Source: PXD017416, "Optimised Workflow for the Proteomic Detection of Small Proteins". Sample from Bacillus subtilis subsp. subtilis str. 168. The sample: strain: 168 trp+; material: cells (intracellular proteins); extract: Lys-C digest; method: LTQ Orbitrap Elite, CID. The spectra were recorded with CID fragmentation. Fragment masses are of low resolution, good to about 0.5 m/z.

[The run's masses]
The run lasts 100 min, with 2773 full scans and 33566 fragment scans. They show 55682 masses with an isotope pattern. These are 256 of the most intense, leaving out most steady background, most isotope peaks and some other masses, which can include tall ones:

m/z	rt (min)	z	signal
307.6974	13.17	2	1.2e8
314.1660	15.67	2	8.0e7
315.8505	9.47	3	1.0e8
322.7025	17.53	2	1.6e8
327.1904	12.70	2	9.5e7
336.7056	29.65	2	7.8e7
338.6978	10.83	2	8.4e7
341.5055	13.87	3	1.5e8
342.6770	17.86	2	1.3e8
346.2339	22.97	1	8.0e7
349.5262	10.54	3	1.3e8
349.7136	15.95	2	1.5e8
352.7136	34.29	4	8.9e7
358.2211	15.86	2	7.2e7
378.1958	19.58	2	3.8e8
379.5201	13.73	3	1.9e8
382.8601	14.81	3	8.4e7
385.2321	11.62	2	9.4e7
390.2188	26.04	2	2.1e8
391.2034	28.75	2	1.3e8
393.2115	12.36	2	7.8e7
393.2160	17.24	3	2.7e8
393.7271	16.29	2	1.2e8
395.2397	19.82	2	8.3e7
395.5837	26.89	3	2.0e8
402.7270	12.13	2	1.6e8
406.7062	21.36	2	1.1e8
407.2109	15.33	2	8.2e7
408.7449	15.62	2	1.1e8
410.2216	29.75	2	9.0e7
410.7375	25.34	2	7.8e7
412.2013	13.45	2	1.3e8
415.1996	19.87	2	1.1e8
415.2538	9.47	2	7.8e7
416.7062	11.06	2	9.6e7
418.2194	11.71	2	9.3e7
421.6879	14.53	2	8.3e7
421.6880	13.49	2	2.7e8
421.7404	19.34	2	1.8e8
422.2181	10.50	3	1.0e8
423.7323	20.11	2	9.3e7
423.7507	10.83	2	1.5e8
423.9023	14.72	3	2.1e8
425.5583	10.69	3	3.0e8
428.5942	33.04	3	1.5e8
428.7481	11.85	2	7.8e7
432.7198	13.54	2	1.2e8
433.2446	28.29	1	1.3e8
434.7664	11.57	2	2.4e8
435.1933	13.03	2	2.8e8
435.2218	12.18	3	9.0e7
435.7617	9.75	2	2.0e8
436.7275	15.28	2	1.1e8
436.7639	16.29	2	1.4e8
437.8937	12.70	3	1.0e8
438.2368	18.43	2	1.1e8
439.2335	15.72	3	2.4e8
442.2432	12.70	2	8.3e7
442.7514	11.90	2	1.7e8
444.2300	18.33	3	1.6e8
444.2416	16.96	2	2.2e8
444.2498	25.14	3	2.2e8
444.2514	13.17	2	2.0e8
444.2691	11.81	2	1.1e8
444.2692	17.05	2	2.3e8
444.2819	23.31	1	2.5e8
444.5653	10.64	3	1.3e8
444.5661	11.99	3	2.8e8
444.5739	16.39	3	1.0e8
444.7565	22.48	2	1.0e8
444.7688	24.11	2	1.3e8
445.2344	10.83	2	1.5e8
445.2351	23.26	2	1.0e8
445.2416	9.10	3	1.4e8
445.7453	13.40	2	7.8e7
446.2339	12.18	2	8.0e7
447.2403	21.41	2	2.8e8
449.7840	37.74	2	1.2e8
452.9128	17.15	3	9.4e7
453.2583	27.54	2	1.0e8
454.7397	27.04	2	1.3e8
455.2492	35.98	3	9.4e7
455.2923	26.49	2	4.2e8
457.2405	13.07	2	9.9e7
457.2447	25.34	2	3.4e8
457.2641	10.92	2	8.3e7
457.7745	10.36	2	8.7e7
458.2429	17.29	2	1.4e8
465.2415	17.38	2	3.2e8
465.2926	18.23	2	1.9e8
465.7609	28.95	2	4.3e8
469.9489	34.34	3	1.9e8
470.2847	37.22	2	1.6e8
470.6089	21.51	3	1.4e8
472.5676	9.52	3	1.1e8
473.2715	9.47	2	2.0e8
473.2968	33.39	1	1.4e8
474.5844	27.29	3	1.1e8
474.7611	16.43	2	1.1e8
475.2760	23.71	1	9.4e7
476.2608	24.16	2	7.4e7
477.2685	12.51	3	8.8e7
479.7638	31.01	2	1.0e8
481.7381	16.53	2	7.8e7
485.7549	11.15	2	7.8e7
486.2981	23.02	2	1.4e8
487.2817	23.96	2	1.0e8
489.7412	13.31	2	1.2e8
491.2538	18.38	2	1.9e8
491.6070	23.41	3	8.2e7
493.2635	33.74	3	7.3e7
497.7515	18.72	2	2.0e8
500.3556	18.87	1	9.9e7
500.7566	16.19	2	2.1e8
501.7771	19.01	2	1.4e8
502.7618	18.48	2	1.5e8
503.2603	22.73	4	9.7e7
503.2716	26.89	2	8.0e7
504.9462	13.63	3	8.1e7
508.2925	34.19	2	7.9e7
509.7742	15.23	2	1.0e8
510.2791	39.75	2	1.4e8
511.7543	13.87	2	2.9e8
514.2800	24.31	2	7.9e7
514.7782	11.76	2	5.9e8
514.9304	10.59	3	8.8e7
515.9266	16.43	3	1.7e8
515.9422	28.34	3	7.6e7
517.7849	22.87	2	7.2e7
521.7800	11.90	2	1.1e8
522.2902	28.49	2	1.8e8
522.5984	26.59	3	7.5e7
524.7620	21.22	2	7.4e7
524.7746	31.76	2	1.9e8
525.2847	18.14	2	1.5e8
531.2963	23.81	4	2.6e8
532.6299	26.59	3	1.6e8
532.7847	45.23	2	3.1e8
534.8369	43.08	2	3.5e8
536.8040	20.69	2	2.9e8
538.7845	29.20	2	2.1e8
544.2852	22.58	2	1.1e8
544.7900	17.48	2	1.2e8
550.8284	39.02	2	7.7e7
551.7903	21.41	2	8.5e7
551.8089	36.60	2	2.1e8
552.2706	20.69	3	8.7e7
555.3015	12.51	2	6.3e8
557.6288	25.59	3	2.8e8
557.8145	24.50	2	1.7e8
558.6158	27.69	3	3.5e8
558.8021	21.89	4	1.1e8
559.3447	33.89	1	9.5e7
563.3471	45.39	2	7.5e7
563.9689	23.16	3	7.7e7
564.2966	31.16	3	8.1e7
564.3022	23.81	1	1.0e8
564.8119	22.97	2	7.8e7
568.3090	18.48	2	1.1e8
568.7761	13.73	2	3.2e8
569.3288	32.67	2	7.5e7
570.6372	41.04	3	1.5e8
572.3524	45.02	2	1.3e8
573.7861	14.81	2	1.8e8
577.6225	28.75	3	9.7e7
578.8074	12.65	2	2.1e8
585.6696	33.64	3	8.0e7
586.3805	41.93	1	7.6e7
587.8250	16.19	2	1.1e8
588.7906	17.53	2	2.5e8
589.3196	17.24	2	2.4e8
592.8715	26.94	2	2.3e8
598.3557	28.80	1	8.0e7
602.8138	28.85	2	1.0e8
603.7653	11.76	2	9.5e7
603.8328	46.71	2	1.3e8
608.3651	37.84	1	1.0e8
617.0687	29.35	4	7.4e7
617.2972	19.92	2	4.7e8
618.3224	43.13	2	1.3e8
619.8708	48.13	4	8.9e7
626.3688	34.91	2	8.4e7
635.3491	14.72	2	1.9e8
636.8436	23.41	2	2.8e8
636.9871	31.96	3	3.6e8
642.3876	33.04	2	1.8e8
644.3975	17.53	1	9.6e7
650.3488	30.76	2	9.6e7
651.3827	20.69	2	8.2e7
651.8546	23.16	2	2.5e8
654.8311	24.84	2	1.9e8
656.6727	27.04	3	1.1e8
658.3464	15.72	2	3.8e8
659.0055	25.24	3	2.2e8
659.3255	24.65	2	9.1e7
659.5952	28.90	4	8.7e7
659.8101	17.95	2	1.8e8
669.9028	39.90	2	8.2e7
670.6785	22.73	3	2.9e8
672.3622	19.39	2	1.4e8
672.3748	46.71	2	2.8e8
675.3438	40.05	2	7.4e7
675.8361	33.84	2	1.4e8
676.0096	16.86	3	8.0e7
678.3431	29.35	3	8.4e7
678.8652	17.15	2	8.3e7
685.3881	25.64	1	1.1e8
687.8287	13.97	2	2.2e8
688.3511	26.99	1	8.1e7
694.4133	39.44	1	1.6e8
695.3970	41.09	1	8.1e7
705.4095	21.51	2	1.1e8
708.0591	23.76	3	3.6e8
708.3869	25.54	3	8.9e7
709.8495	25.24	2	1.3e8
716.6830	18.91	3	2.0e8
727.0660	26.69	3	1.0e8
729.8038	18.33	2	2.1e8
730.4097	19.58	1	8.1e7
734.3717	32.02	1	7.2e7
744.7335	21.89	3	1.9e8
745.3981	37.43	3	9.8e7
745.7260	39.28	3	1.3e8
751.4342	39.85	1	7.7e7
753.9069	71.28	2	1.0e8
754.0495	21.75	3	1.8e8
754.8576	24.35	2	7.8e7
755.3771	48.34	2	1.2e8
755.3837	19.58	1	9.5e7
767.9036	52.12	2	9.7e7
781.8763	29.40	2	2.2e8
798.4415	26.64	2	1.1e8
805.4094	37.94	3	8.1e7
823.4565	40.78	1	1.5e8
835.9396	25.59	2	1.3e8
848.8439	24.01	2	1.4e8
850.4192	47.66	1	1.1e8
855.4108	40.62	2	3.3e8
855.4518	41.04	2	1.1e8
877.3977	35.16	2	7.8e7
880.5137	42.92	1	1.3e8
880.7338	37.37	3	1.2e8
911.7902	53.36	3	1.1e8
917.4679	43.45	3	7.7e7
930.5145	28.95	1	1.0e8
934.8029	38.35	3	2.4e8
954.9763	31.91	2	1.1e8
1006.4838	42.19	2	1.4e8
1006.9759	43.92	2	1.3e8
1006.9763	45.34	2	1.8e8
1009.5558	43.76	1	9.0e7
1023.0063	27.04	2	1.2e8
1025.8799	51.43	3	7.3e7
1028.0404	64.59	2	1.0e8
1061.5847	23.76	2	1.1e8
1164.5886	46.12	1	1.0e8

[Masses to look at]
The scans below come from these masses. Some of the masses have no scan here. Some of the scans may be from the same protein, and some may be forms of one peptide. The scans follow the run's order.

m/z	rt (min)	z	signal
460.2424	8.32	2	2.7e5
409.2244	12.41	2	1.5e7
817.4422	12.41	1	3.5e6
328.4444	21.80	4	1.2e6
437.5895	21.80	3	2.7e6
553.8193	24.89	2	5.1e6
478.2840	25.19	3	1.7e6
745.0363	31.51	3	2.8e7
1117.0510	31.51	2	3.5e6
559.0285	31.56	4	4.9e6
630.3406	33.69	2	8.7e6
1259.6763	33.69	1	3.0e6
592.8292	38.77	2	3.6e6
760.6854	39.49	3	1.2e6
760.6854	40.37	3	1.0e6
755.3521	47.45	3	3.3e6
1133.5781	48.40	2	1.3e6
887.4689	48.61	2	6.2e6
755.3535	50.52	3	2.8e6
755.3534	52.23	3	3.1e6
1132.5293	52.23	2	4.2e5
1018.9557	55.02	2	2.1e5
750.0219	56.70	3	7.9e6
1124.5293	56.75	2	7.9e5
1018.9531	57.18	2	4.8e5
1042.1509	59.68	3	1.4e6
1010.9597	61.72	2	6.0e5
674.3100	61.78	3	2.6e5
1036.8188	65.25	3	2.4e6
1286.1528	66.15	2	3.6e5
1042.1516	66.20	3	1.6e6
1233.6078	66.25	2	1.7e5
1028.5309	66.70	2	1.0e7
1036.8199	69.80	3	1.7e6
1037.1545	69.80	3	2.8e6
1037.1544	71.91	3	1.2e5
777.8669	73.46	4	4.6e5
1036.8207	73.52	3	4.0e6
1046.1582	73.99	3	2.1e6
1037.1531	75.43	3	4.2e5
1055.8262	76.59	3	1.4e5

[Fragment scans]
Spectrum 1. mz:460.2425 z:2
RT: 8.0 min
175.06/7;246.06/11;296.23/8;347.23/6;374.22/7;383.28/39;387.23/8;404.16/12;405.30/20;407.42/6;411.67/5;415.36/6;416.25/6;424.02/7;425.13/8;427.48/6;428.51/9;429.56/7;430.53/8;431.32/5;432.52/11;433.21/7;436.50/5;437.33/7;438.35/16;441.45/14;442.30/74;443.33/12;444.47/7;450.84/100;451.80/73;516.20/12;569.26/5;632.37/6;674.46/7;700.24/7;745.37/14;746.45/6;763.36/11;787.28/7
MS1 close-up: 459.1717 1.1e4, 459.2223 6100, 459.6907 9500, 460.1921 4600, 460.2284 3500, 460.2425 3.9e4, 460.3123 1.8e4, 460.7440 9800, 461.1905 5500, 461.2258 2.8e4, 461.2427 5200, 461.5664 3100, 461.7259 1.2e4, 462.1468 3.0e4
Ranking:
1. RMVEGTAR - 0.99
Source protein: Large ribosomal subunit protein uL11 (rplK, Q06796)
Identified fragments: [(175.06, "y1"), (246.06, "y2"), (347.23, "y3"), (404.16, "y4"), (632.37, "y6"), (763.36, "y7"), (387.23, "b3"), (516.20, "b4"), (745.37, "b7"), (450.84, "prec-H2O^2"), (746.45, "b7 13C")]

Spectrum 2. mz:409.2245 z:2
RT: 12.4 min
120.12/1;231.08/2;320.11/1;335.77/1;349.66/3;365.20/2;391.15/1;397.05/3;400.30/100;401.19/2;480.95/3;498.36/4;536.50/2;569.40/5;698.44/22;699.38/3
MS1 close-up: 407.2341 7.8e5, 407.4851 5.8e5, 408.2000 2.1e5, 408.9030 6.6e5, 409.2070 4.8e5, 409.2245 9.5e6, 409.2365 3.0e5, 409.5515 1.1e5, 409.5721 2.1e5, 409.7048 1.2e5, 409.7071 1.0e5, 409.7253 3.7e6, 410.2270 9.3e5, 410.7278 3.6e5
Ranking:
1. VREIAET - 0.95
Source protein: Large ribosomal subunit protein uL11 (rplK, Q06796)
Identified fragments: [(120.12, "y1"), (320.11, "y3"), (498.36, "b4"), (569.40, "b5"), (698.44, "b6"), (349.66, "b6^2"), (400.30, "prec-H2O^2"), (699.38, "b6 13C")]

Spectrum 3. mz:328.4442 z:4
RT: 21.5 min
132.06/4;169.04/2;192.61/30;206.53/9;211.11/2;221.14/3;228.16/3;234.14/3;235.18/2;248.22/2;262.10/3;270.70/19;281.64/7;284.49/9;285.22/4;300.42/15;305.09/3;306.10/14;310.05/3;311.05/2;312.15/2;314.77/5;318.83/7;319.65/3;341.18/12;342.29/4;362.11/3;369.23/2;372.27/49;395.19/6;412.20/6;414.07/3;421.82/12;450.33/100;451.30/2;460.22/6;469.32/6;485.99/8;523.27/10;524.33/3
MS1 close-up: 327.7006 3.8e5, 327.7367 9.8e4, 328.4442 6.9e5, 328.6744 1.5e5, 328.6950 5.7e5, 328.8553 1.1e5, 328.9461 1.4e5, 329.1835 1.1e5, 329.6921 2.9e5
Ranking:
1. ARIAGVDIPRDK - 0.99
Source protein: Small ribosomal subunit protein uS13 (rpsM, P20282)
Identified fragments: [(262.10, "y2"), (372.27, "y6^2"), (421.82, "y7^2"), (450.33, "y8^2"), (485.99, "y9^2"), (228.16, "b2"), (341.18, "b3"), (412.20, "b4"), (206.53, "b4^2"), (469.32, "b5"), (284.49, "b6^2")]

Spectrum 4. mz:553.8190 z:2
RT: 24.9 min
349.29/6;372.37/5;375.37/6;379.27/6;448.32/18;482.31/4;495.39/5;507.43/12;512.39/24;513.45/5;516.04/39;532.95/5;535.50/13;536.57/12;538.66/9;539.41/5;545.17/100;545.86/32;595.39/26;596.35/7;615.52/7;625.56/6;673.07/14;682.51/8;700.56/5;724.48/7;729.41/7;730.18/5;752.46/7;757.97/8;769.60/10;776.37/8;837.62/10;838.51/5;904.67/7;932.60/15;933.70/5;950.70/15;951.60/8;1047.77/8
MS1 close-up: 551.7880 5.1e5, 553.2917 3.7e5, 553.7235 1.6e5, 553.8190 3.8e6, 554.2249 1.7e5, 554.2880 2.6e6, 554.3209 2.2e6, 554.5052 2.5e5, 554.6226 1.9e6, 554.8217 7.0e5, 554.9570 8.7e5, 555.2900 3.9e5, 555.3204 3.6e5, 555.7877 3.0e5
Ranking:
1. RLIEIGSYR - 0.99
Source protein: Small ribosomal subunit protein uS13 (rpsM, P20282)
Identified fragments: [(482.31, "y4"), (595.39, "y5"), (724.48, "y6"), (837.62, "y7"), (950.70, "y8"), (512.39, "b4"), (625.56, "b5"), (682.51, "b6"), (769.60, "b7"), (932.60, "b8"), (495.39, "b4-NH3"), (752.46, "b7-NH3"), (904.67, "a8"), (545.17, "prec-H2O^2"), (513.45, "b4 13C"), (596.35, "y5 13C"), (838.51, "y7 13C"), (933.70, "b8 13C"), (951.60, "y8 13C")]

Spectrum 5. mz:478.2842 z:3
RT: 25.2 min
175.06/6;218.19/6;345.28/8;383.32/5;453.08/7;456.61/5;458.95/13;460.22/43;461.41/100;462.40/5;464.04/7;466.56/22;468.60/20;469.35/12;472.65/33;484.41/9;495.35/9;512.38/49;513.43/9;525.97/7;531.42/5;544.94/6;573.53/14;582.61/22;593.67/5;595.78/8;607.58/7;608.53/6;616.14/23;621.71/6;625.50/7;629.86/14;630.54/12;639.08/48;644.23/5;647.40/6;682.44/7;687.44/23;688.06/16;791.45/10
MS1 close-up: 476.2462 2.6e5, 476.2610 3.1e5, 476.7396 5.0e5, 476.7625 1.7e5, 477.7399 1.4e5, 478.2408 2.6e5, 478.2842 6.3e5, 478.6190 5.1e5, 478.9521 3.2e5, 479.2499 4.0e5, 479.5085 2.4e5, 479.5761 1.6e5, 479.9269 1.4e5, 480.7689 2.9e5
Against scan 4, the neutral mass is about 326.21 Da heavier. The peaks in common include that scan's b4, b5 and b6.
Ranking:
1. RLIEIGSYRGIR - 0.99
Source protein: Small ribosomal subunit protein uS13 (rpsM, P20282)
Identified fragments: [(175.06, "y1"), (345.28, "y3"), (461.41, "y8^2"), (525.97, "y9^2"), (582.61, "y10^2"), (639.08, "y11^2"), (383.32, "b3"), (512.38, "b4"), (625.50, "b5"), (682.44, "b6"), (544.94, "b9^2"), (647.40, "y5-NH3"), (791.45, "y7-NH3"), (495.35, "b4-NH3"), (607.58, "b5-H2O"), (484.41, "y4-NH3 or a4"), (573.53, "b10^2 or y10-H2O^2"), (629.86, "b11^2 or y11-H2O^2"), (472.65, "prec-H2O^3"), (513.43, "b4 13C")]

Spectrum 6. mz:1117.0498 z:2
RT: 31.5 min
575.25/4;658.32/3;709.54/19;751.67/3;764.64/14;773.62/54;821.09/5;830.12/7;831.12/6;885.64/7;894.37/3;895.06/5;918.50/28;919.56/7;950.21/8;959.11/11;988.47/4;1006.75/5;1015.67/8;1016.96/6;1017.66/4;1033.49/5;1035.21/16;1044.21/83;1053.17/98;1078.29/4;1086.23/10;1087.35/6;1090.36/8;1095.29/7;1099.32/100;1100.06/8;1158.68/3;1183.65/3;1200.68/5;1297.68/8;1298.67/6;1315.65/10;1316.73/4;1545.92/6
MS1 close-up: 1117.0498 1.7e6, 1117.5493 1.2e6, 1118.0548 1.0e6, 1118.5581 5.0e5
Ranking:
1. EAGVSEDTRVRDLTEEELGK - 0.99
Source protein: Small ribosomal subunit protein uS13 (rpsM, P20282)
Identified fragments: [(575.25, "y5"), (918.50, "y8"), (1033.49, "y9"), (1545.92, "y13"), (773.62, "y13^2"), (988.47, "y17^2"), (1016.96, "y18^2"), (1200.68, "b11"), (1315.65, "b12"), (959.11, "b17^2"), (1044.21, "b19^2"), (764.64, "y13-H2O^2"), (1183.65, "b11-NH3"), (1297.68, "b12-H2O"), (950.21, "b17-H2O^2"), (1035.21, "b19-H2O^2"), (919.56, "y8 13C"), (1316.73, "b12 13C")]

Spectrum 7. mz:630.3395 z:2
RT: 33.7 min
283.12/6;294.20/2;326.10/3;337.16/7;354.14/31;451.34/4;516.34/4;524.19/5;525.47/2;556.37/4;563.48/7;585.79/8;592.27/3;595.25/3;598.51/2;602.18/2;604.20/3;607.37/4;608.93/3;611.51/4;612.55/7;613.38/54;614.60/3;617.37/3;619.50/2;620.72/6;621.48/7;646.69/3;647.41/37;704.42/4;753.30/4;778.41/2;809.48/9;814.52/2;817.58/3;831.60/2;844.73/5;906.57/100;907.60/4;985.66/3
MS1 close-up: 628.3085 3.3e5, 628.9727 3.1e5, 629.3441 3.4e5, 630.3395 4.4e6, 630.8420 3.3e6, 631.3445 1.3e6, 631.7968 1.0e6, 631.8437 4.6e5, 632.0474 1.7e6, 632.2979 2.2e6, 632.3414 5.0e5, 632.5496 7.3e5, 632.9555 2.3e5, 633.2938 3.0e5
Ranking:
1. ANPAPPVGPALGQA - 0.90
Source protein: Large ribosomal subunit protein uL11 (rplK, Q06796)
Identified fragments: [(556.37, "y6"), (613.38, "y7"), (809.48, "y9"), (906.57, "y10"), (283.12, "b3"), (354.14, "b4"), (451.34, "b5"), (647.41, "b7"), (704.42, "b8"), (985.66, "b11"), (337.16, "b4-NH3"), (585.79, "y13-H2O^2 or b13^2"), (621.48, "prec-H2O^2"), (907.60, "y10 13C")]

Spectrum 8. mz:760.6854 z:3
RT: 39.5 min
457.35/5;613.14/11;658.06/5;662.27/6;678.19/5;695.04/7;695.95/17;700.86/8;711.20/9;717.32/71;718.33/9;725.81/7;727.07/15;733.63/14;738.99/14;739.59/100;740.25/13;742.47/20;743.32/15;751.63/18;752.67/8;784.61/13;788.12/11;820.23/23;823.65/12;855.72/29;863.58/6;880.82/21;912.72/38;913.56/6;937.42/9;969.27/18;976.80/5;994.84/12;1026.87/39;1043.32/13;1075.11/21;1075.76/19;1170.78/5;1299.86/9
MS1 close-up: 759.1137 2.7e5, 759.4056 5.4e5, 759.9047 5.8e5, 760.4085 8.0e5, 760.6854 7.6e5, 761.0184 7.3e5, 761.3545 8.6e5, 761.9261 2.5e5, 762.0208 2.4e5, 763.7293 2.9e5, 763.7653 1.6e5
Ranking:
1. MPDLNAADVEAAM(+15.99)RM(+15.99)VEGTAR - 0.99
Source protein: Large ribosomal subunit protein uL11 (rplK, Q06796)
Identified fragments: [(613.14, "y11^2"), (727.07, "y13^2"), (784.61, "y14^2"), (820.23, "y15^2"), (855.72, "y16^2"), (912.72, "y17^2"), (969.27, "y18^2"), (1026.87, "y19^2"), (1075.11, "y20^2"), (717.32, "y20^3"), (457.35, "b4"), (751.63, "b14^2"), (742.47, "b14-H2O^2")]

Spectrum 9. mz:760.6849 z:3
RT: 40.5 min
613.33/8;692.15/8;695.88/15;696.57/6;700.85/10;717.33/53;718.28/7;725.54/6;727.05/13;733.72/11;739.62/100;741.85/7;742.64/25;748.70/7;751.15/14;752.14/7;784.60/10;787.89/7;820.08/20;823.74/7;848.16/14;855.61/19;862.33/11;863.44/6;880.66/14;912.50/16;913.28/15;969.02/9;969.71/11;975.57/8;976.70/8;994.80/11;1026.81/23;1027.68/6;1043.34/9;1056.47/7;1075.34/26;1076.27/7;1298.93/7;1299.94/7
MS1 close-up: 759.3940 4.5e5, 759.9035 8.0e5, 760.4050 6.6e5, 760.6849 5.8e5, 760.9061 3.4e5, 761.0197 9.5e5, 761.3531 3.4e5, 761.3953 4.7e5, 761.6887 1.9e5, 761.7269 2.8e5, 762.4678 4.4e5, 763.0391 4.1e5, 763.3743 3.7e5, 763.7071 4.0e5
The same precursor as scan 8. Recurring here: scan 8's y14^2, y15^2, y16^2, y17^2, y18^2, y19^2, y20^2 and y20^3.
Ranking:
1. MPDLNAADVEAAM(+15.99)RM(+15.99)VEGTAR - 0.99
Source protein: Large ribosomal subunit protein uL11 (rplK, Q06796)
Identified fragments: [(727.05, "y13^2"), (784.60, "y14^2"), (820.08, "y15^2"), (855.61, "y16^2"), (912.50, "y17^2"), (969.02, "y18^2"), (1026.81, "y19^2"), (1075.34, "y20^2"), (717.33, "y20^3"), (1056.47, "b10"), (751.15, "b14^2")]

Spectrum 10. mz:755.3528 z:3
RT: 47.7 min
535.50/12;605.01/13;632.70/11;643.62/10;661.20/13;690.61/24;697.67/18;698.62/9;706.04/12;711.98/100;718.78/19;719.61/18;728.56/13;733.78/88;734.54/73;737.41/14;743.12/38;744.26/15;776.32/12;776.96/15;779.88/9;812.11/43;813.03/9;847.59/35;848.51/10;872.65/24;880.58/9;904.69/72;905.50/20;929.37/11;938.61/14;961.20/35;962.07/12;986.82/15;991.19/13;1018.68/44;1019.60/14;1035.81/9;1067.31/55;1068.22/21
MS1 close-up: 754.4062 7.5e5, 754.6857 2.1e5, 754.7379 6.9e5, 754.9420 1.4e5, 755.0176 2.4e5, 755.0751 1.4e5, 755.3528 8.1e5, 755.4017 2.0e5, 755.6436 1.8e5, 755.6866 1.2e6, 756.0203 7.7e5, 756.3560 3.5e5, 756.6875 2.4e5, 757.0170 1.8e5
Against scan 9, the neutral mass is about 16.00 Da lighter. Shifted by that mass, divided by the ion's charge: scan 9's b14^2 to 743.12, y13^2 to 718.78, y14^2 to 776.32, y15^2 to 812.11, y16^2 to 847.59.
Ranking:
1. MPDLNAADVEAAMRM(+15.99)VEGTAR - 0.60
2. MPDLNAADVEAAM(+15.99)RMVEGTAR - 0.35
Source protein: Large ribosomal subunit protein uL11 (rplK, Q06796)
Identified fragments, taking the likeliest candidate: [(605.01, "y11^2"), (718.78, "y13^2"), (776.32, "y14^2"), (812.11, "y15^2"), (847.59, "y16^2"), (904.69, "y17^2"), (961.20, "y18^2"), (1018.68, "y19^2"), (1067.31, "y20^2"), (711.98, "y20^3"), (743.12, "b14^2")]

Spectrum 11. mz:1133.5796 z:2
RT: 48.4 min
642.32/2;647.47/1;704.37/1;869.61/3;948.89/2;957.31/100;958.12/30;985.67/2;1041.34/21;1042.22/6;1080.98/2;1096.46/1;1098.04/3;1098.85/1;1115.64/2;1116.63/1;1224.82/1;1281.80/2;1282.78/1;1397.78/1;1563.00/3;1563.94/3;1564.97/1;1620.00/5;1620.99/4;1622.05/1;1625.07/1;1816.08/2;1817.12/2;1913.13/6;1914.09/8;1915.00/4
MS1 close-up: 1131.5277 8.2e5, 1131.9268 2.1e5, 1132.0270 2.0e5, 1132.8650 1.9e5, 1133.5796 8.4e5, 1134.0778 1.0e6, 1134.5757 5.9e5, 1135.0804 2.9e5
Compared with scan 7, this peptide measures about 1006.48 Da heavier. The peaks in common include scan 7's b7 and b11. Shifted by that mass: scan 7's y6 to 1563.00 (y15 here), y7 to 1620.00 (y16 here), y10 to 1913.13 (y19 here).
Ranking:
1. ANPAPPVGPALGQAGVNIMGFC(+57.02)K - 0.99
Source protein: Large ribosomal subunit protein uL11 (rplK, Q06796)
Identified fragments: [(642.32, "y5"), (869.61, "y7"), (1563.00, "y15"), (1620.00, "y16"), (1913.13, "y19"), (957.31, "y19^2"), (1041.34, "y21^2"), (1098.04, "y22^2"), (647.47, "b7"), (985.67, "b11"), (1625.07, "b18"), (1563.94, "y15 13C"), (1620.99, "y16 13C"), (1914.09, "y19 13C")]

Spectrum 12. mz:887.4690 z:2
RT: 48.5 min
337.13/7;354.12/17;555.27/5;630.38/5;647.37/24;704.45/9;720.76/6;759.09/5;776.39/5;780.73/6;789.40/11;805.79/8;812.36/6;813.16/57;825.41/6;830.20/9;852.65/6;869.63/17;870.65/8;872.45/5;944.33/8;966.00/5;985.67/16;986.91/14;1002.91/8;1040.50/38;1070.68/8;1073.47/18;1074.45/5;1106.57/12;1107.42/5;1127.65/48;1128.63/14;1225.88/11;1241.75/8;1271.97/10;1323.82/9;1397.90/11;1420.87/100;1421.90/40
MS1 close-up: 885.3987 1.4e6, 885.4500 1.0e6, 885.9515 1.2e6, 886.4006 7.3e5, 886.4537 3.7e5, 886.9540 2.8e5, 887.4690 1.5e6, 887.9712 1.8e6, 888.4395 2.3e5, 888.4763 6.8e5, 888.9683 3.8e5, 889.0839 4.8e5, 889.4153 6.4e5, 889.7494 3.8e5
Against scan 11, this peptide measures about 492.22 Da lighter. Recurring here: that scan's b7 and b11. Shifted by that mass: that scan's y15 to 1070.68 (y11 here), y16 to 1127.65 (y12 here), y19 to 1420.87 (y15 here).
Ranking:
1. ANPAPPVGPALGQAGVNIM - 0.90
Source protein: Large ribosomal subunit protein uL11 (rplK, Q06796)
Identified fragments: [(789.40, "y8"), (1070.68, "y11"), (1127.65, "y12"), (1323.82, "y14"), (1420.87, "y15"), (354.12, "b4"), (647.37, "b7"), (704.45, "b8"), (872.45, "b10"), (985.67, "b11"), (1241.75, "b14"), (1397.90, "b16"), (337.13, "b4-NH3"), (630.38, "b7-NH3"), (1128.63, "y12 13C"), (1421.90, "y15 13C")]

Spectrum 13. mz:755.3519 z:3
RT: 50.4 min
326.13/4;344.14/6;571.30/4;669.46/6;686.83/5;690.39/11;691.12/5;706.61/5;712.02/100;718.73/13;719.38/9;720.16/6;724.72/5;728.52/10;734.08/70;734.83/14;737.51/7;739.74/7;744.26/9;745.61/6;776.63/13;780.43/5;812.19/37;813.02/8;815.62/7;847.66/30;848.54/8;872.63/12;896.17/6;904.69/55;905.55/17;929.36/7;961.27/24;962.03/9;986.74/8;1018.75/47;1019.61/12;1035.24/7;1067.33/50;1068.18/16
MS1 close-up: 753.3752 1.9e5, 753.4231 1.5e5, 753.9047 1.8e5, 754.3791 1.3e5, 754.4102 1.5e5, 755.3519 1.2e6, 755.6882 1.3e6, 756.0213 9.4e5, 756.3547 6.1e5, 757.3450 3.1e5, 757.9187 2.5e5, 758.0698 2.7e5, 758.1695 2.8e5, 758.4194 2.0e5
Relative to scan 9, the neutral mass is about 16.00 Da lighter. Shifted by that mass, divided by the ion's charge: scan 9's y13^2 to 718.73, y14^2 to 776.63, y15^2 to 812.19, y16^2 to 847.66, y17^2 to 904.69.
Ranking:
1. MPDLNAADVEAAMRM(+15.99)VEGTAR - 0.55
2. MPDLNAADVEAAM(+15.99)RMVEGTAR - 0.35
Source protein: Large ribosomal subunit protein uL11 (rplK, Q06796)
Identified fragments, taking the likeliest candidate: [(669.46, "y12^2"), (718.73, "y13^2"), (776.63, "y14^2"), (812.19, "y15^2"), (847.66, "y16^2"), (904.69, "y17^2"), (961.27, "y18^2"), (1018.75, "y19^2"), (1067.33, "y20^2"), (712.02, "y20^3"), (344.14, "b3"), (571.30, "b5"), (326.13, "b3-H2O")]

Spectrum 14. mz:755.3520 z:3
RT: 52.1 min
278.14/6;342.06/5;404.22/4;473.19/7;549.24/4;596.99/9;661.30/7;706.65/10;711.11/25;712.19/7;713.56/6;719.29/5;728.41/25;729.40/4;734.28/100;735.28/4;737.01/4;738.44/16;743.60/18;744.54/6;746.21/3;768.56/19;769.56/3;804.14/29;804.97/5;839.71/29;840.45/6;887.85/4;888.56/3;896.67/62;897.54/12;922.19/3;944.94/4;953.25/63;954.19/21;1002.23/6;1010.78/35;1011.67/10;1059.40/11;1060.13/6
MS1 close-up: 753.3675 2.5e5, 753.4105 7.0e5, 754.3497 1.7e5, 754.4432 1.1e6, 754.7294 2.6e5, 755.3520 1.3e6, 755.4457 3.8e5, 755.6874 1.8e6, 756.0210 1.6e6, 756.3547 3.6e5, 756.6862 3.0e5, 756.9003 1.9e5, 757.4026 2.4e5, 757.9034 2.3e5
Ranking:
1. M(+15.99)PDLNAADVEAAMRMVEGTAR - 0.99
Source protein: Large ribosomal subunit protein uL11 (rplK, Q06796)
Identified fragments: [(404.22, "y4"), (596.99, "y11^2"), (661.30, "y12^2"), (711.11, "y13^2"), (768.56, "y14^2"), (804.14, "y15^2"), (839.71, "y16^2"), (896.67, "y17^2"), (953.25, "y18^2"), (1010.78, "y19^2"), (1059.40, "y20^2"), (706.65, "y20^3"), (473.19, "b4"), (342.06, "b3-H2O")]

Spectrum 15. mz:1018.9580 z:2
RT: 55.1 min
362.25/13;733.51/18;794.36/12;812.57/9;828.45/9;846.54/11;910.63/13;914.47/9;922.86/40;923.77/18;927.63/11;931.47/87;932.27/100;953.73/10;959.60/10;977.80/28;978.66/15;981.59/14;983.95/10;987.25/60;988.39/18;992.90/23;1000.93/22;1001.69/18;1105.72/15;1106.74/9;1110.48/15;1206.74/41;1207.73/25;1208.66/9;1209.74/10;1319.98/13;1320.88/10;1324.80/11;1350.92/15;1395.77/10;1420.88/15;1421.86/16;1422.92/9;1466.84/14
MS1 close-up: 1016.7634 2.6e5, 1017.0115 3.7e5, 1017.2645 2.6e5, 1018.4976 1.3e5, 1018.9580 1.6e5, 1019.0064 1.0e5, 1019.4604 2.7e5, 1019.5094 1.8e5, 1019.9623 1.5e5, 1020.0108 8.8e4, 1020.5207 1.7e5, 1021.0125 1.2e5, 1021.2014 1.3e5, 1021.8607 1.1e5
Ranking:
1. MPDLNAADVEAAM(+15.99)RMVEGT - 0.50
2. MPDLNAADVEAAMRM(+15.99)VEGT - 0.50
Source protein: Large ribosomal subunit protein uL11 (rplK, Q06796)
Identified fragments, taking the likeliest candidate: [(910.63, "y8"), (981.59, "y9"), (1110.48, "y10"), (1209.74, "y11"), (1324.80, "y12"), (1395.77, "y13"), (1466.84, "y14"), (953.73, "y18^2"), (828.45, "b8"), (927.63, "b9"), (959.60, "b18^2")]

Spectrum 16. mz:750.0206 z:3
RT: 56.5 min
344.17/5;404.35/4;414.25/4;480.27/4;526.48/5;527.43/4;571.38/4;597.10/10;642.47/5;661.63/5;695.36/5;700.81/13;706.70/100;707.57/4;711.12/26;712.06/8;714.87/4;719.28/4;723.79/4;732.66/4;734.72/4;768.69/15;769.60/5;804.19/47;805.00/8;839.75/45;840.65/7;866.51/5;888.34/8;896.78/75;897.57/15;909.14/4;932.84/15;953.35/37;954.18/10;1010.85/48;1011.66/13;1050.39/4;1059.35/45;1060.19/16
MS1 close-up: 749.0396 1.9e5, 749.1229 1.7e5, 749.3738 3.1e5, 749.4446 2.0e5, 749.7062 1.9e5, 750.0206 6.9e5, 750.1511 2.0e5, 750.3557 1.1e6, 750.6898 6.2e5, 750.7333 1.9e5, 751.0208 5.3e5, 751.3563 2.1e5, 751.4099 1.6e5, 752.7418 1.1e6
Relative to scan 14, the neutral mass is about 15.99 Da lighter. Shared peaks include scan 14's y14^2, y15^2, y16^2, y17^2, y18^2, y19^2, y20^2 and y20^3.
Ranking:
1. MPDLNAADVEAAMRMVEGTAR - 0.99
Source protein: Large ribosomal subunit protein uL11 (rplK, Q06796)
Identified fragments: [(404.35, "y4"), (597.10, "y11^2"), (661.63, "y12^2"), (711.12, "y13^2"), (768.69, "y14^2"), (804.19, "y15^2"), (839.75, "y16^2"), (896.78, "y17^2"), (953.35, "y18^2"), (1010.85, "y19^2"), (1059.35, "y20^2"), (706.70, "y20^3"), (344.17, "b3"), (571.38, "b5"), (642.47, "b6"), (695.36, "b7-H2O")]

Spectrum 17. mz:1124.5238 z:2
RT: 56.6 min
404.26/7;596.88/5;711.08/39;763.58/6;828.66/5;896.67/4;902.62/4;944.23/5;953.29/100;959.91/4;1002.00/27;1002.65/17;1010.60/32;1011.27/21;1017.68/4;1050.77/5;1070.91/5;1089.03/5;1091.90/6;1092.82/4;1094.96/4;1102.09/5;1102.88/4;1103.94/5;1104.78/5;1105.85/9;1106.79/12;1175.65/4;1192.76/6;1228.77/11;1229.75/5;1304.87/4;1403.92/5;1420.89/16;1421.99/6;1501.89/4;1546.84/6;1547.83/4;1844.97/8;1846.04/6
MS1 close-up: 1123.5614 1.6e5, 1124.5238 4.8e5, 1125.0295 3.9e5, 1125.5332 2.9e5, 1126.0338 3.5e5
Same neutral mass as scan 16, in a different charge state and at about the same time. The peaks in common include that scan's y4, y11^2, y13^2, y17^2, y18^2 and y19^2.
Ranking:
1. MPDLNAADVEAAMRMVEGTAR - 0.90
Source protein: Large ribosomal subunit protein uL11 (rplK, Q06796)
Identified fragments: [(404.26, "y4"), (763.58, "y7"), (1050.77, "y9"), (1192.76, "y11"), (596.88, "y11^2"), (1420.89, "y13"), (711.08, "y13^2"), (896.67, "y17^2"), (953.29, "y18^2"), (1010.60, "y19^2"), (828.66, "b8"), (1844.97, "b17"), (902.62, "y8-NH3"), (1104.78, "y10-NH3"), (1175.65, "y11-NH3"), (1304.87, "y12-NH3"), (1403.92, "y13-NH3"), (944.23, "y18-H2O^2"), (1421.99, "y13 13C"), (1846.04, "b17 13C")]

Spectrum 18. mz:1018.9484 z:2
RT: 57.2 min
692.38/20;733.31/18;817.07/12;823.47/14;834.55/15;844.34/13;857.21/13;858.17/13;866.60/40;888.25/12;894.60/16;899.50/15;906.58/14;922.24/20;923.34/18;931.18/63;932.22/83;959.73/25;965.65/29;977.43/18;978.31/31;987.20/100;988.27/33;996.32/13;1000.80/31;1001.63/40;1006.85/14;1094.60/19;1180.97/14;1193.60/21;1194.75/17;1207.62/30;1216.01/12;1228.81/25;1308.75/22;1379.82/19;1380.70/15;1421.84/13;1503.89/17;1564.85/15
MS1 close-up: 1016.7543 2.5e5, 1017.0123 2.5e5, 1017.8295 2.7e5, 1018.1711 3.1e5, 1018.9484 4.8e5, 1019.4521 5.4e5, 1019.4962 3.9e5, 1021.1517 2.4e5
Ranking:
1. M(+15.99)PDLNAADVEAAMRMVEGT - 0.90
Source protein: Large ribosomal subunit protein uL11 (rplK, Q06796)
Identified fragments: [(692.38, "y6"), (823.47, "y7"), (894.60, "y8"), (965.65, "y9"), (1094.60, "y10"), (1193.60, "y11"), (1308.75, "y12"), (1379.82, "y13"), (1564.85, "y15"), (844.34, "b8"), (817.07, "b15^2"), (866.60, "b16^2"), (931.18, "b17^2"), (959.73, "b18^2"), (1194.75, "y11 13C"), (1380.70, "y13 13C")]

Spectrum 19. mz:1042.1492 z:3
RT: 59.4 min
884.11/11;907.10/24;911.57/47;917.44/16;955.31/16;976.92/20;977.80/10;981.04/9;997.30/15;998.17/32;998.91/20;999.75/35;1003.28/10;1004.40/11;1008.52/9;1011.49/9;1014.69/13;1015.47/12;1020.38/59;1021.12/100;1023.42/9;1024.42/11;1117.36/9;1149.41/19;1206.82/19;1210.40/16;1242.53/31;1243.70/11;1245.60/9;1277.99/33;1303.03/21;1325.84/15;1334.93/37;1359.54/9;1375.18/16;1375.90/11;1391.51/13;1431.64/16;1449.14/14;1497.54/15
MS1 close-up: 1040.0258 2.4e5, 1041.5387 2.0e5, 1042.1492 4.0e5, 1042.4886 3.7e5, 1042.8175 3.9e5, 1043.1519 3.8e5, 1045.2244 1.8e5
Ranking:
1. MPDLNAADVEAAM(+15.99)RM(+15.99)VEGTARSMGIVIED - 0.35
2. MPDLNAADVEAAMRM(+15.99)VEGTARSM(+15.99)GIVIED - 0.25
3. MPDLNAADVEAAM(+15.99)RMVEGTARSM(+15.99)GIVIED - 0.25
Source protein: Large ribosomal subunit protein uL11 (rplK, Q06796)
Identified fragments, taking the likeliest candidate: [(999.75, "y18^2"), (1149.41, "y21^2"), (1206.82, "y22^2"), (1242.53, "y23^2"), (1277.99, "y24^2"), (1334.93, "y25^2"), (1391.51, "y26^2"), (1449.14, "y27^2"), (1497.54, "y28^2"), (1375.18, "b26^2"), (1431.64, "b27^2"), (998.17, "b28^3"), (1325.84, "b25^2 or y25-H2O^2")]

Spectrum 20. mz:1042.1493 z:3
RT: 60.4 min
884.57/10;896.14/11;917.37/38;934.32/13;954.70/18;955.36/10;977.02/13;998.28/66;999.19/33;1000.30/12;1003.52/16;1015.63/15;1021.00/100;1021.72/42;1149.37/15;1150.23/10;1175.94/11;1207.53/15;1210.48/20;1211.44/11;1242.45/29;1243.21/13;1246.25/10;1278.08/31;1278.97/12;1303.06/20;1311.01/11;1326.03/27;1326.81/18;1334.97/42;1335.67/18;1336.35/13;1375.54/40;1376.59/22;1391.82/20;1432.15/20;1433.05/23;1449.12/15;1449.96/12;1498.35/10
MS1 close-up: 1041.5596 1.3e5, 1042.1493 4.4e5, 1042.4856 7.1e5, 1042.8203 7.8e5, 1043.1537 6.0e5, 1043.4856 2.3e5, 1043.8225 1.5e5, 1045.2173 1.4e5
Ranking:
1. MPDLNAADVEAAM(+15.99)RMVEGTARSM(+15.99)GIVIED - 0.40
2. MPDLNAADVEAAMRM(+15.99)VEGTARSM(+15.99)GIVIED - 0.40
3. MPDLNAADVEAAM(+15.99)RM(+15.99)VEGTARSMGIVIED - 0.10
Source protein: Large ribosomal subunit protein uL11 (rplK, Q06796)
Identified fragments, taking the likeliest candidate: [(1207.53, "y11"), (1149.37, "y21^2"), (1242.45, "y23^2"), (1278.08, "y24^2"), (1334.97, "y25^2"), (1449.12, "y27^2"), (1375.54, "b26^2"), (917.37, "b26^3"), (1432.15, "b27^2")]

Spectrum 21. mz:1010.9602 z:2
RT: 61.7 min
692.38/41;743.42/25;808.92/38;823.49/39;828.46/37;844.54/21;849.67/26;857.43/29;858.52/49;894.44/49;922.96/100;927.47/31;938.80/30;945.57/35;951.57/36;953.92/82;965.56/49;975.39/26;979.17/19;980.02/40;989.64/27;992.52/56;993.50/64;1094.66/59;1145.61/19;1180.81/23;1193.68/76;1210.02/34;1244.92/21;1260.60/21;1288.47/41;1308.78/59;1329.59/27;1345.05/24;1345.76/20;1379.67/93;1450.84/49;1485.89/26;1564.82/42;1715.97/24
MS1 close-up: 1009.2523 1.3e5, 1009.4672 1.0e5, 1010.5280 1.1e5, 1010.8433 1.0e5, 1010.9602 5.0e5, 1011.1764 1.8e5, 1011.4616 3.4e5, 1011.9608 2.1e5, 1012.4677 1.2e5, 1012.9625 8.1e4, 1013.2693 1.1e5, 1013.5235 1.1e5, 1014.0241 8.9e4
Relative to scan 18, this peptide measures about 15.98 Da lighter. Shared peaks include scan 18's y7, y8, y9, y10, y11, y12, y13 and y15. Moved by the same mass, divided by the ion's charge: scan 18's b8 to 828.46, b15^2 to 808.92, b16^2 to 858.52, b18^2 to 951.57.
Ranking:
1. MPDLNAADVEAAMRMVEGT - 0.99
Source protein: Large ribosomal subunit protein uL11 (rplK, Q06796)
Identified fragments: [(692.38, "y6"), (823.49, "y7"), (894.44, "y8"), (965.56, "y9"), (1094.66, "y10"), (1193.68, "y11"), (1308.78, "y12"), (1379.67, "y13"), (1450.84, "y14"), (1564.82, "y15"), (945.57, "y18^2"), (828.46, "b8"), (927.47, "b9"), (1329.59, "b13"), (1485.89, "b14"), (743.42, "b14^2"), (808.92, "b15^2"), (1715.97, "b16"), (858.52, "b16^2"), (951.57, "b18^2"), (1180.81, "b12-H2O"), (849.67, "b16-H2O^2")]

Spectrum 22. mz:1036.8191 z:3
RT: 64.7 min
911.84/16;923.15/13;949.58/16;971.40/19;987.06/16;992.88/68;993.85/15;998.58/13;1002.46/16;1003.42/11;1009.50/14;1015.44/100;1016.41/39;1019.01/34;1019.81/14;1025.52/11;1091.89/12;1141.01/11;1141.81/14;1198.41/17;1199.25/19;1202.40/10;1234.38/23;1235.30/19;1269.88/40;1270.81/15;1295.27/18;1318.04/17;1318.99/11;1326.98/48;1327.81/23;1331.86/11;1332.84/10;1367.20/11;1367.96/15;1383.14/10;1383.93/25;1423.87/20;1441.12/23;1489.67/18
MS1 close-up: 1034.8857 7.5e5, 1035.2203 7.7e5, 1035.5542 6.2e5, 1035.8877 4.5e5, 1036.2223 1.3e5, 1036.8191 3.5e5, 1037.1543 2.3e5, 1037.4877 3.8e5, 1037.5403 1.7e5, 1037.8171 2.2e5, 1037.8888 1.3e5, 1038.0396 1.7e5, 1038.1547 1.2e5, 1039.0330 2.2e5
Ranking:
1. MPDLNAADVEAAMRMVEGTARSM(+15.99)GIVIED - 0.35
2. MPDLNAADVEAAMRM(+15.99)VEGTARSMGIVIED - 0.30
3. MPDLNAADVEAAM(+15.99)RMVEGTARSMGIVIED - 0.25
Source protein: Large ribosomal subunit protein uL11 (rplK, Q06796)
Identified fragments, taking the likeliest candidate: [(1091.89, "y20^2"), (1141.01, "y21^2"), (1234.38, "y23^2"), (1269.88, "y24^2"), (1326.98, "y25^2"), (1383.14, "y26^2"), (1489.67, "y28^2"), (923.15, "b17^2"), (1367.20, "b26^2"), (1423.87, "b27^2"), (992.88, "b28^3 or b19-H2O^2"), (1198.41, "b12 or y22^2")]

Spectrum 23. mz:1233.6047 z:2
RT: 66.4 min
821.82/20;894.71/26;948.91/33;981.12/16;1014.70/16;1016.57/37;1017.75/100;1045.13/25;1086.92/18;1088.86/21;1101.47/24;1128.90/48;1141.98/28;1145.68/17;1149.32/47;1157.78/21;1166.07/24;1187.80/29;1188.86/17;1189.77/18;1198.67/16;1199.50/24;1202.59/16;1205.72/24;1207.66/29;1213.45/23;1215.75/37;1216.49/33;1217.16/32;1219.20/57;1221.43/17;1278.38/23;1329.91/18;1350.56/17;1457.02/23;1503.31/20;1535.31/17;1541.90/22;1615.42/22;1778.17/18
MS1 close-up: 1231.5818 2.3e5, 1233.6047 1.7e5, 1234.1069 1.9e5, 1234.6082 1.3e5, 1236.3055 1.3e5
Ranking:
1. RIEIFNEYGPTEATVGC(+57.02)MIHK as its M+1 isotope - 0.50
Source protein: Amino acid adenylation domain-containing protein (A0A1D8MBD1), if the peptide is right
Identified fragments: [(1016.57, "y9"), (1145.68, "y10"), (1202.59, "b10-NH3")]

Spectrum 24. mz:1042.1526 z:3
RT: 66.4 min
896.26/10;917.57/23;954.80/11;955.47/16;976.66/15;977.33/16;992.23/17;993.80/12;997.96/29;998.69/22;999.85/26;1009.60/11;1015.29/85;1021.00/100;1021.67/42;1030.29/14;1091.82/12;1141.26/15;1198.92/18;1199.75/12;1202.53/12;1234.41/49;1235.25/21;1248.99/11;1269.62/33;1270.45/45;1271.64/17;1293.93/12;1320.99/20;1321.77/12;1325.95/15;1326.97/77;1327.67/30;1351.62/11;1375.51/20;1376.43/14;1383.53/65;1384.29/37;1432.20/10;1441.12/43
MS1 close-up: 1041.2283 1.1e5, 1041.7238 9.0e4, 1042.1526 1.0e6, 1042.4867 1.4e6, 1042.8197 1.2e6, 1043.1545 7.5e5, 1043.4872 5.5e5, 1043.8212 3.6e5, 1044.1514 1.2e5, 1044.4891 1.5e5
Ranking:
1. M(+15.99)PDLNAADVEAAMRM(+15.99)VEGTARSMGIVIED - 0.35
2. M(+15.99)PDLNAADVEAAMRMVEGTARSM(+15.99)GIVIED - 0.25
3. M(+15.99)PDLNAADVEAAM(+15.99)RMVEGTARSMGIVIED - 0.25
Source protein: Large ribosomal subunit protein uL11 (rplK, Q06796)
Identified fragments, taking the likeliest candidate: [(1091.82, "y20^2"), (1141.26, "y21^2"), (1198.92, "y22^2"), (1234.41, "y23^2"), (1326.97, "y25^2"), (1383.53, "y26^2"), (1441.12, "y27^2"), (1325.95, "b25^2"), (1375.51, "b26^2")]

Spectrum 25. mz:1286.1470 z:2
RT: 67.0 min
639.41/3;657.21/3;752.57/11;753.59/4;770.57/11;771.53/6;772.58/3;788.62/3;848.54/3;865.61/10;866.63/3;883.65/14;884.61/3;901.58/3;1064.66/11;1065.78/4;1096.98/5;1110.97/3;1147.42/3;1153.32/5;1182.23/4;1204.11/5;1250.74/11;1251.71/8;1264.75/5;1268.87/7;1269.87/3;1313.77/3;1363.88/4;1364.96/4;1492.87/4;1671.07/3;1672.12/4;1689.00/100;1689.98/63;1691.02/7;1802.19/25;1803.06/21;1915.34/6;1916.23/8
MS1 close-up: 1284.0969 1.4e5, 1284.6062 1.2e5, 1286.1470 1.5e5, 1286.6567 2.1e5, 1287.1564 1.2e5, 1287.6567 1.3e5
Ranking:
1. TADQAGLIIPVEISVYEDRSFTF - 0.99
Source protein: Large ribosomal subunit protein uL11 (rplK, Q06796)
Identified fragments: [(772.58, "y6"), (901.58, "y7"), (1064.66, "y8"), (1250.74, "y10"), (1363.88, "y11"), (1492.87, "y12"), (1689.00, "y14"), (1802.19, "y15"), (770.57, "b8"), (883.65, "b9"), (1671.07, "b16"), (1153.32, "b21^2"), (752.57, "b8-H2O"), (865.61, "b9-H2O"), (771.53, "b8 13C"), (1065.78, "y8 13C"), (1251.71, "y10 13C"), (1364.96, "y11 13C"), (1689.98, "y14 13C"), (1803.06, "y15 13C")]

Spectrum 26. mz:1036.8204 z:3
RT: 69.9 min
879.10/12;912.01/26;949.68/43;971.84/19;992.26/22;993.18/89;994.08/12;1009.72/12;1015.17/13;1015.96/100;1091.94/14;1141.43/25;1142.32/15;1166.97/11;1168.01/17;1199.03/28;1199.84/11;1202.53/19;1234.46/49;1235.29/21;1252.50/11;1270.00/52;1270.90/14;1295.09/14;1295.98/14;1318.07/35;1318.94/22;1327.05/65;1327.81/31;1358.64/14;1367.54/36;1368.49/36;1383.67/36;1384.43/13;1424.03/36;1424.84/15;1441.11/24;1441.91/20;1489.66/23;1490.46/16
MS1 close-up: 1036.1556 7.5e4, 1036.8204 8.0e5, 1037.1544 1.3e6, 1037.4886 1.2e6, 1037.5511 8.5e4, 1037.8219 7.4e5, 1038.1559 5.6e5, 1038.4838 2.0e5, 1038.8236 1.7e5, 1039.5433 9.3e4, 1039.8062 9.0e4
Ranking:
1. MPDLNAADVEAAMRM(+15.99)VEGTARSMGIVIED - 0.35
2. MPDLNAADVEAAM(+15.99)RMVEGTARSMGIVIED - 0.30
3. MPDLNAADVEAAMRMVEGTARSM(+15.99)GIVIED - 0.20
Source protein: Large ribosomal subunit protein uL11 (rplK, Q06796)
Identified fragments, taking the likeliest candidate: [(1091.94, "y20^2"), (1141.43, "y21^2"), (1199.03, "y22^2"), (1234.46, "y23^2"), (1270.00, "y24^2"), (1327.05, "y25^2"), (1441.11, "y27^2"), (1489.66, "y28^2"), (993.18, "y28^3"), (1166.97, "b22^2"), (1318.07, "b25^2"), (1367.54, "b26^2"), (912.01, "b26^3"), (1424.03, "b27^2"), (949.68, "b27^3")]

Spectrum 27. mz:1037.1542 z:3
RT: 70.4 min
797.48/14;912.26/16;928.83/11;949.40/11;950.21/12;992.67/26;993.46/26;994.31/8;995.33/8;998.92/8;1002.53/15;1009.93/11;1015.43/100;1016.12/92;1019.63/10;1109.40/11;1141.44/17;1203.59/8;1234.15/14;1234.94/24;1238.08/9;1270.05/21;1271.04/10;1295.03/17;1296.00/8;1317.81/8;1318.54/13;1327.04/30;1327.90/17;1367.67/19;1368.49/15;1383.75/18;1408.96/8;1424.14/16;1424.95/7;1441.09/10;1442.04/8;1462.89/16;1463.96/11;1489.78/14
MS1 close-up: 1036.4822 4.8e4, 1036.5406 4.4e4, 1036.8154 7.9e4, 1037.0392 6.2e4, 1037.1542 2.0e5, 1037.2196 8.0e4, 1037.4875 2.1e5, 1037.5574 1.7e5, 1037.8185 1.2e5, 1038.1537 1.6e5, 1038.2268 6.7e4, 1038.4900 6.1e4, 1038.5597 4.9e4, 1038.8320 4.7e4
Ranking:
1. MPDLN(+0.98)AADVEAAMRMVEGTARSM(+15.99)GIVIED - 0.20
2. MPDLNAADVEAAMRM(+15.99)VEGTAR(+0.98)SMGIVIED - 0.05
3. MPDLNAADVEAAM(+15.99)RMVEGTAR(+0.98)SMGIVIED - 0.05
Source protein: Large ribosomal subunit protein uL11 (rplK, Q06796), if the peptide is right
Identified fragments, taking the likeliest candidate: [(1141.44, "y21^2"), (1234.15, "y23^2"), (1270.05, "y24^2"), (1327.04, "y25^2"), (1383.75, "y26^2"), (1441.09, "y27^2"), (1489.78, "y28^2"), (1002.53, "b19^2"), (1367.67, "b26^2"), (912.26, "b26^3"), (1424.14, "b27^2")]

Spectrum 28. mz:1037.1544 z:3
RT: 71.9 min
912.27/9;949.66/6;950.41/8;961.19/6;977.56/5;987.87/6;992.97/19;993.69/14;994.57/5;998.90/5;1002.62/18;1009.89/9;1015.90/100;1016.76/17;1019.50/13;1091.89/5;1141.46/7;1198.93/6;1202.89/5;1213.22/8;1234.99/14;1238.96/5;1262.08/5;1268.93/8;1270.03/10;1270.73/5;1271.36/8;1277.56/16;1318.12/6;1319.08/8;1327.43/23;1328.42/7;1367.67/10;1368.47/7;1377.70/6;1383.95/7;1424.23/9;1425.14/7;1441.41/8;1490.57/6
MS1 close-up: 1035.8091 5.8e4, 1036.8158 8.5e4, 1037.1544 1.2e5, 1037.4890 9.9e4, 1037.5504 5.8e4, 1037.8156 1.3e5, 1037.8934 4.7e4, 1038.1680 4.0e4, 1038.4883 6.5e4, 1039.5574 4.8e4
Ranking: no reliable match

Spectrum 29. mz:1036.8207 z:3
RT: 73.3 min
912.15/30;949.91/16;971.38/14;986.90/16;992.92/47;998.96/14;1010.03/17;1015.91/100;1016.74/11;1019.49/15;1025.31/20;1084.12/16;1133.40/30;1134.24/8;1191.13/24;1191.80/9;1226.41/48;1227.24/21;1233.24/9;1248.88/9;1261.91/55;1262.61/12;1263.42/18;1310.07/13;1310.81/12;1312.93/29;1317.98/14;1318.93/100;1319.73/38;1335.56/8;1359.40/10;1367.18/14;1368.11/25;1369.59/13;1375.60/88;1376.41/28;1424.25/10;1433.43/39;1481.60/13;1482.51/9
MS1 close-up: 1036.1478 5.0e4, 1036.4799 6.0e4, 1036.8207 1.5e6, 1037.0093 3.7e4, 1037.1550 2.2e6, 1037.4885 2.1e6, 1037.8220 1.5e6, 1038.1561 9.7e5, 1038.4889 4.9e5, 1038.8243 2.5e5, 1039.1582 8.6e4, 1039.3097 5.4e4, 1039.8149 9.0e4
Against scan 14, the neutral mass is about 844.41 Da heavier. Moved by the same mass, divided by the ion's charge: that scan's y13^2 to 1133.40 (y21^2 here), y15^2 to 1226.41 (y23^2 here), y16^2 to 1261.91 (y24^2 here), y17^2 to 1318.93 (y25^2 here), y18^2 to 1375.60 (y26^2 here).
Ranking:
1. M(+15.99)PDLNAADVEAAMRMVEGTARSMGIVIED - 0.90
Source protein: Large ribosomal subunit protein uL11 (rplK, Q06796)
Identified fragments: [(1019.49, "y9"), (1191.80, "y11"), (1133.40, "y21^2"), (1226.41, "y23^2"), (1261.91, "y24^2"), (1318.93, "y25^2"), (1375.60, "y26^2"), (1481.60, "y28^2"), (1367.18, "b26^2"), (992.92, "b28^3"), (1010.03, "b19^2 or y19-H2O^2")]

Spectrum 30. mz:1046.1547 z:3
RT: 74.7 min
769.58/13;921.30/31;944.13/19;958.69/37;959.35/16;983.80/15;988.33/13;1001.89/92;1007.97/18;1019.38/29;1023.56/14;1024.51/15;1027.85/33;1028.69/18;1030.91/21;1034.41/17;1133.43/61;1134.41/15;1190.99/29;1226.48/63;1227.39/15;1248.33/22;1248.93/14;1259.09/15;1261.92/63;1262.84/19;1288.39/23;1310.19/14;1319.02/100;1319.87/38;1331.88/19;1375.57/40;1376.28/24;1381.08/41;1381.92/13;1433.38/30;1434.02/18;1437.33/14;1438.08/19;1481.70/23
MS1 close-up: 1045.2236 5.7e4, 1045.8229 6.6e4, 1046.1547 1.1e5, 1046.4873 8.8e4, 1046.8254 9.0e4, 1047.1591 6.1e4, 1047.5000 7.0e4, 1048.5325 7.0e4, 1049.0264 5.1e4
Relative to scan 29, the neutral mass is about 28.00 Da heavier. Recurring here: scan 29's y21^2, y23^2, y24^2, y25^2, y26^2 and y28^2. Shifted by that mass, divided by the ion's charge: that scan's b26^2 to 1381.08, b28^3 to 1001.89.
Ranking:
1. (+27.99)-M(+15.99)PDLNAADVEAAMRMVEGTARSMGIVIED - 0.75
Source protein: Large ribosomal subunit protein uL11 (rplK, Q06796), if the peptide is right
Identified fragments: [(983.80, "y18^2"), (1133.43, "y21^2"), (1190.99, "y22^2"), (1226.48, "y23^2"), (1261.92, "y24^2"), (1319.02, "y25^2"), (1375.57, "y26^2"), (1481.70, "y28^2"), (1331.88, "b25^2"), (1381.08, "b26^2"), (921.30, "b26^3"), (1438.08, "b27^2"), (1001.89, "b28^3"), (1019.38, "y9 or y19^2")]

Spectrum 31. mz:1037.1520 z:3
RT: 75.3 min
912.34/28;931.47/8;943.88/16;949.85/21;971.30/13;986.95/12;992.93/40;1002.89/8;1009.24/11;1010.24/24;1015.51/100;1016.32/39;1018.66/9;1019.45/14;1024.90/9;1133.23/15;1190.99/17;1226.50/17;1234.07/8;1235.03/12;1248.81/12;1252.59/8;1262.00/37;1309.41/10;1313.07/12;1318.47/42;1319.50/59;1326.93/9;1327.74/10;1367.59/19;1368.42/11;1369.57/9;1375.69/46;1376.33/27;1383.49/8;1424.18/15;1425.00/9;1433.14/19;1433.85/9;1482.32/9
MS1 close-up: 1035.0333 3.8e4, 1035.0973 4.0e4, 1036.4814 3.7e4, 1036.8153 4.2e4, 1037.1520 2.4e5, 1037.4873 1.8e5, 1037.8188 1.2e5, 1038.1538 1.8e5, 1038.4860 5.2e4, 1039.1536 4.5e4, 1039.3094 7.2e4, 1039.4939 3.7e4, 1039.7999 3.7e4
Ranking:
1. M(+15.99)PDLN(+0.98)AADVEAAMRMVEGTARSMGIVIED - 0.25
Source protein: Large ribosomal subunit protein uL11 (rplK, Q06796), if the peptide is right
Identified fragments: [(1019.45, "y9"), (1248.81, "y12"), (1133.23, "y21^2"), (1190.99, "y22^2"), (1226.50, "y23^2"), (1319.50, "y25^2"), (1375.69, "y26^2"), (1433.14, "y27^2"), (931.47, "b17^2"), (1318.47, "b25^2"), (1367.59, "b26^2"), (992.93, "b28^3"), (1252.59, "b24-H2O^2 or y24-H2O^2"), (1262.00, "y24^2 or b24^2"), (1424.18, "b27^2 or y27-H2O^2")]

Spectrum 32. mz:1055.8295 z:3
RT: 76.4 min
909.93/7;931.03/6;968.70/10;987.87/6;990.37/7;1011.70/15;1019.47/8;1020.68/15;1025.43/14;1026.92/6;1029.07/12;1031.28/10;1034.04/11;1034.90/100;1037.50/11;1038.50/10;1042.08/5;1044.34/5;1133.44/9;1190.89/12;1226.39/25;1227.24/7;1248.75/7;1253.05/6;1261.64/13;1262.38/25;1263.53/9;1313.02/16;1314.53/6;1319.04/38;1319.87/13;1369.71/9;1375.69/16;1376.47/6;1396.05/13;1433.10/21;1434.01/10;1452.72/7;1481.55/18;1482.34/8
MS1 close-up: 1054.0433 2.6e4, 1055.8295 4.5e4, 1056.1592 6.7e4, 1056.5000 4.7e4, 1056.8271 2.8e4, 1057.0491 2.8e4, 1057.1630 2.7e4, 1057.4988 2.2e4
Ranking:
1. (+57.02)-M(+15.99)PDLNAADVEAAMRMVEGTARSMGIVIED - 0.35
Source protein: Large ribosomal subunit protein uL11 (rplK, Q06796), if the peptide is right
Identified fragments: [(1019.47, "y9"), (1248.75, "y12"), (1133.44, "y21^2"), (1190.89, "y22^2"), (1226.39, "y23^2"), (1319.04, "y25^2"), (1433.10, "y27^2"), (1481.55, "y28^2"), (1396.05, "b26^2"), (968.70, "b27^3"), (1011.70, "b28^3")]

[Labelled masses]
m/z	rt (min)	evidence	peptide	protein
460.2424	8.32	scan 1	RMVEGTAR	rplK
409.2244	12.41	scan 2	VREIAET	rplK
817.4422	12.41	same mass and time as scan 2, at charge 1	VREIAET	rplK
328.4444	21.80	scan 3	ARIAGVDIPRDK	rpsM
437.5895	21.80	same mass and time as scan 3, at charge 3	ARIAGVDIPRDK	rpsM
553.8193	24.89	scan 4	RLIEIGSYR	rpsM
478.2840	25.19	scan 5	RLIEIGSYRGIR	rpsM
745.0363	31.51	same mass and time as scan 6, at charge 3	EAGVSEDTRVRDLTEEELGK	rpsM
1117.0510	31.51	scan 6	EAGVSEDTRVRDLTEEELGK	rpsM
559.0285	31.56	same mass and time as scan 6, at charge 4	EAGVSEDTRVRDLTEEELGK	rpsM
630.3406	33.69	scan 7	ANPAPPVGPALGQA	rplK
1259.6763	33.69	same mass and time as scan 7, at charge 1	ANPAPPVGPALGQA	rplK
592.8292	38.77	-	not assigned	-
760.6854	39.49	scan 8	MPDLNAADVEAAM(+15.99)RM(+15.99)VEGTAR	rplK
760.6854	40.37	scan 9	MPDLNAADVEAAM(+15.99)RM(+15.99)VEGTAR	rplK
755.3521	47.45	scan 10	MPDLNAADVEAAMRM(+15.99)VEGTAR (site uncertain)	rplK
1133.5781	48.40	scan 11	ANPAPPVGPALGQAGVNIMGFC(+57.02)K	rplK
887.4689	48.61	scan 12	ANPAPPVGPALGQAGVNIM	rplK
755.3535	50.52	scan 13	MPDLNAADVEAAMRM(+15.99)VEGTAR (site uncertain)	rplK
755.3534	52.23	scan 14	M(+15.99)PDLNAADVEAAMRMVEGTAR	rplK
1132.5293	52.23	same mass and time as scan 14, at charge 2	M(+15.99)PDLNAADVEAAMRMVEGTAR	rplK
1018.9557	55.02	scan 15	MPDLNAADVEAAM(+15.99)RMVEGT (site uncertain)	rplK
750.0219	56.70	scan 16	MPDLNAADVEAAMRMVEGTAR	rplK
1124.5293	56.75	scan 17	MPDLNAADVEAAMRMVEGTAR	rplK
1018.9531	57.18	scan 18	M(+15.99)PDLNAADVEAAMRMVEGT	rplK
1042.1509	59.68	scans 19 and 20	MPDLNAADVEAAM(+15.99)RMVEGTARSM(+15.99)GIVIED (site uncertain)	rplK
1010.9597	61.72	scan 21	MPDLNAADVEAAMRMVEGT	rplK
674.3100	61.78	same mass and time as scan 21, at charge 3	MPDLNAADVEAAMRMVEGT	rplK
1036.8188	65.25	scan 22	MPDLNAADVEAAMRMVEGTARSM(+15.99)GIVIED (site uncertain)	rplK
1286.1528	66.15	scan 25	TADQAGLIIPVEISVYEDRSFTF	rplK
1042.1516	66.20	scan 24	M(+15.99)PDLNAADVEAAMRM(+15.99)VEGTARSMGIVIED (site uncertain)	rplK
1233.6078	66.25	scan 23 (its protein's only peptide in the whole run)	RIEIFNEYGPTEATVGC(+57.02)MIHK as its M+1 isotope (uncertain)	Amino acid adenylation domain-containing protein (A0A1D8MBD1), if the peptide is right (rests on one peptide)
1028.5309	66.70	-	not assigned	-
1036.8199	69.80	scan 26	MPDLNAADVEAAMRM(+15.99)VEGTARSMGIVIED (site uncertain)	rplK
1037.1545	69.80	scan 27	MPDLN(+0.98)AADVEAAMRMVEGTARSM(+15.99)GIVIED (only a guess)	rplK, if the peptide is right
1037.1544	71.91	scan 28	not assigned	-
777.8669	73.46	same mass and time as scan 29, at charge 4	M(+15.99)PDLNAADVEAAMRMVEGTARSMGIVIED	rplK
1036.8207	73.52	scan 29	M(+15.99)PDLNAADVEAAMRMVEGTARSMGIVIED	rplK
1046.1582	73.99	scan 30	(+27.99)-M(+15.99)PDLNAADVEAAMRMVEGTARSMGIVIED (uncertain)	rplK, if the peptide is right
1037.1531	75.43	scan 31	M(+15.99)PDLN(+0.98)AADVEAAMRMVEGTARSMGIVIED (only a guess)	rplK, if the peptide is right
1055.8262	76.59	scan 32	(+57.02)-M(+15.99)PDLNAADVEAAMRMVEGTARSMGIVIED (only a guess)	rplK, if the peptide is right

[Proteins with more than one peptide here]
- Scans 1, 2, 7, 8, 9, 10, 11, 12, 13, 14, 15, 16, 17, 18, 19, 20, 21, 22, 24, 25, 26 and 29: 9 peptides of Large ribosomal subunit protein uL11 (rplK, Q06796). These scans cover residues 18-40, 46-68, 105-111 and 113-141 of its 141 residues. Scans 27, 30, 31 and 32 may belong here too.
- Scans 3, 4, 5 and 6: 4 peptides of Small ribosomal subunit protein uS13 (rpsM, P20282). These scans cover residues 2-13, 36-55 and 79-90 of its 121 residues.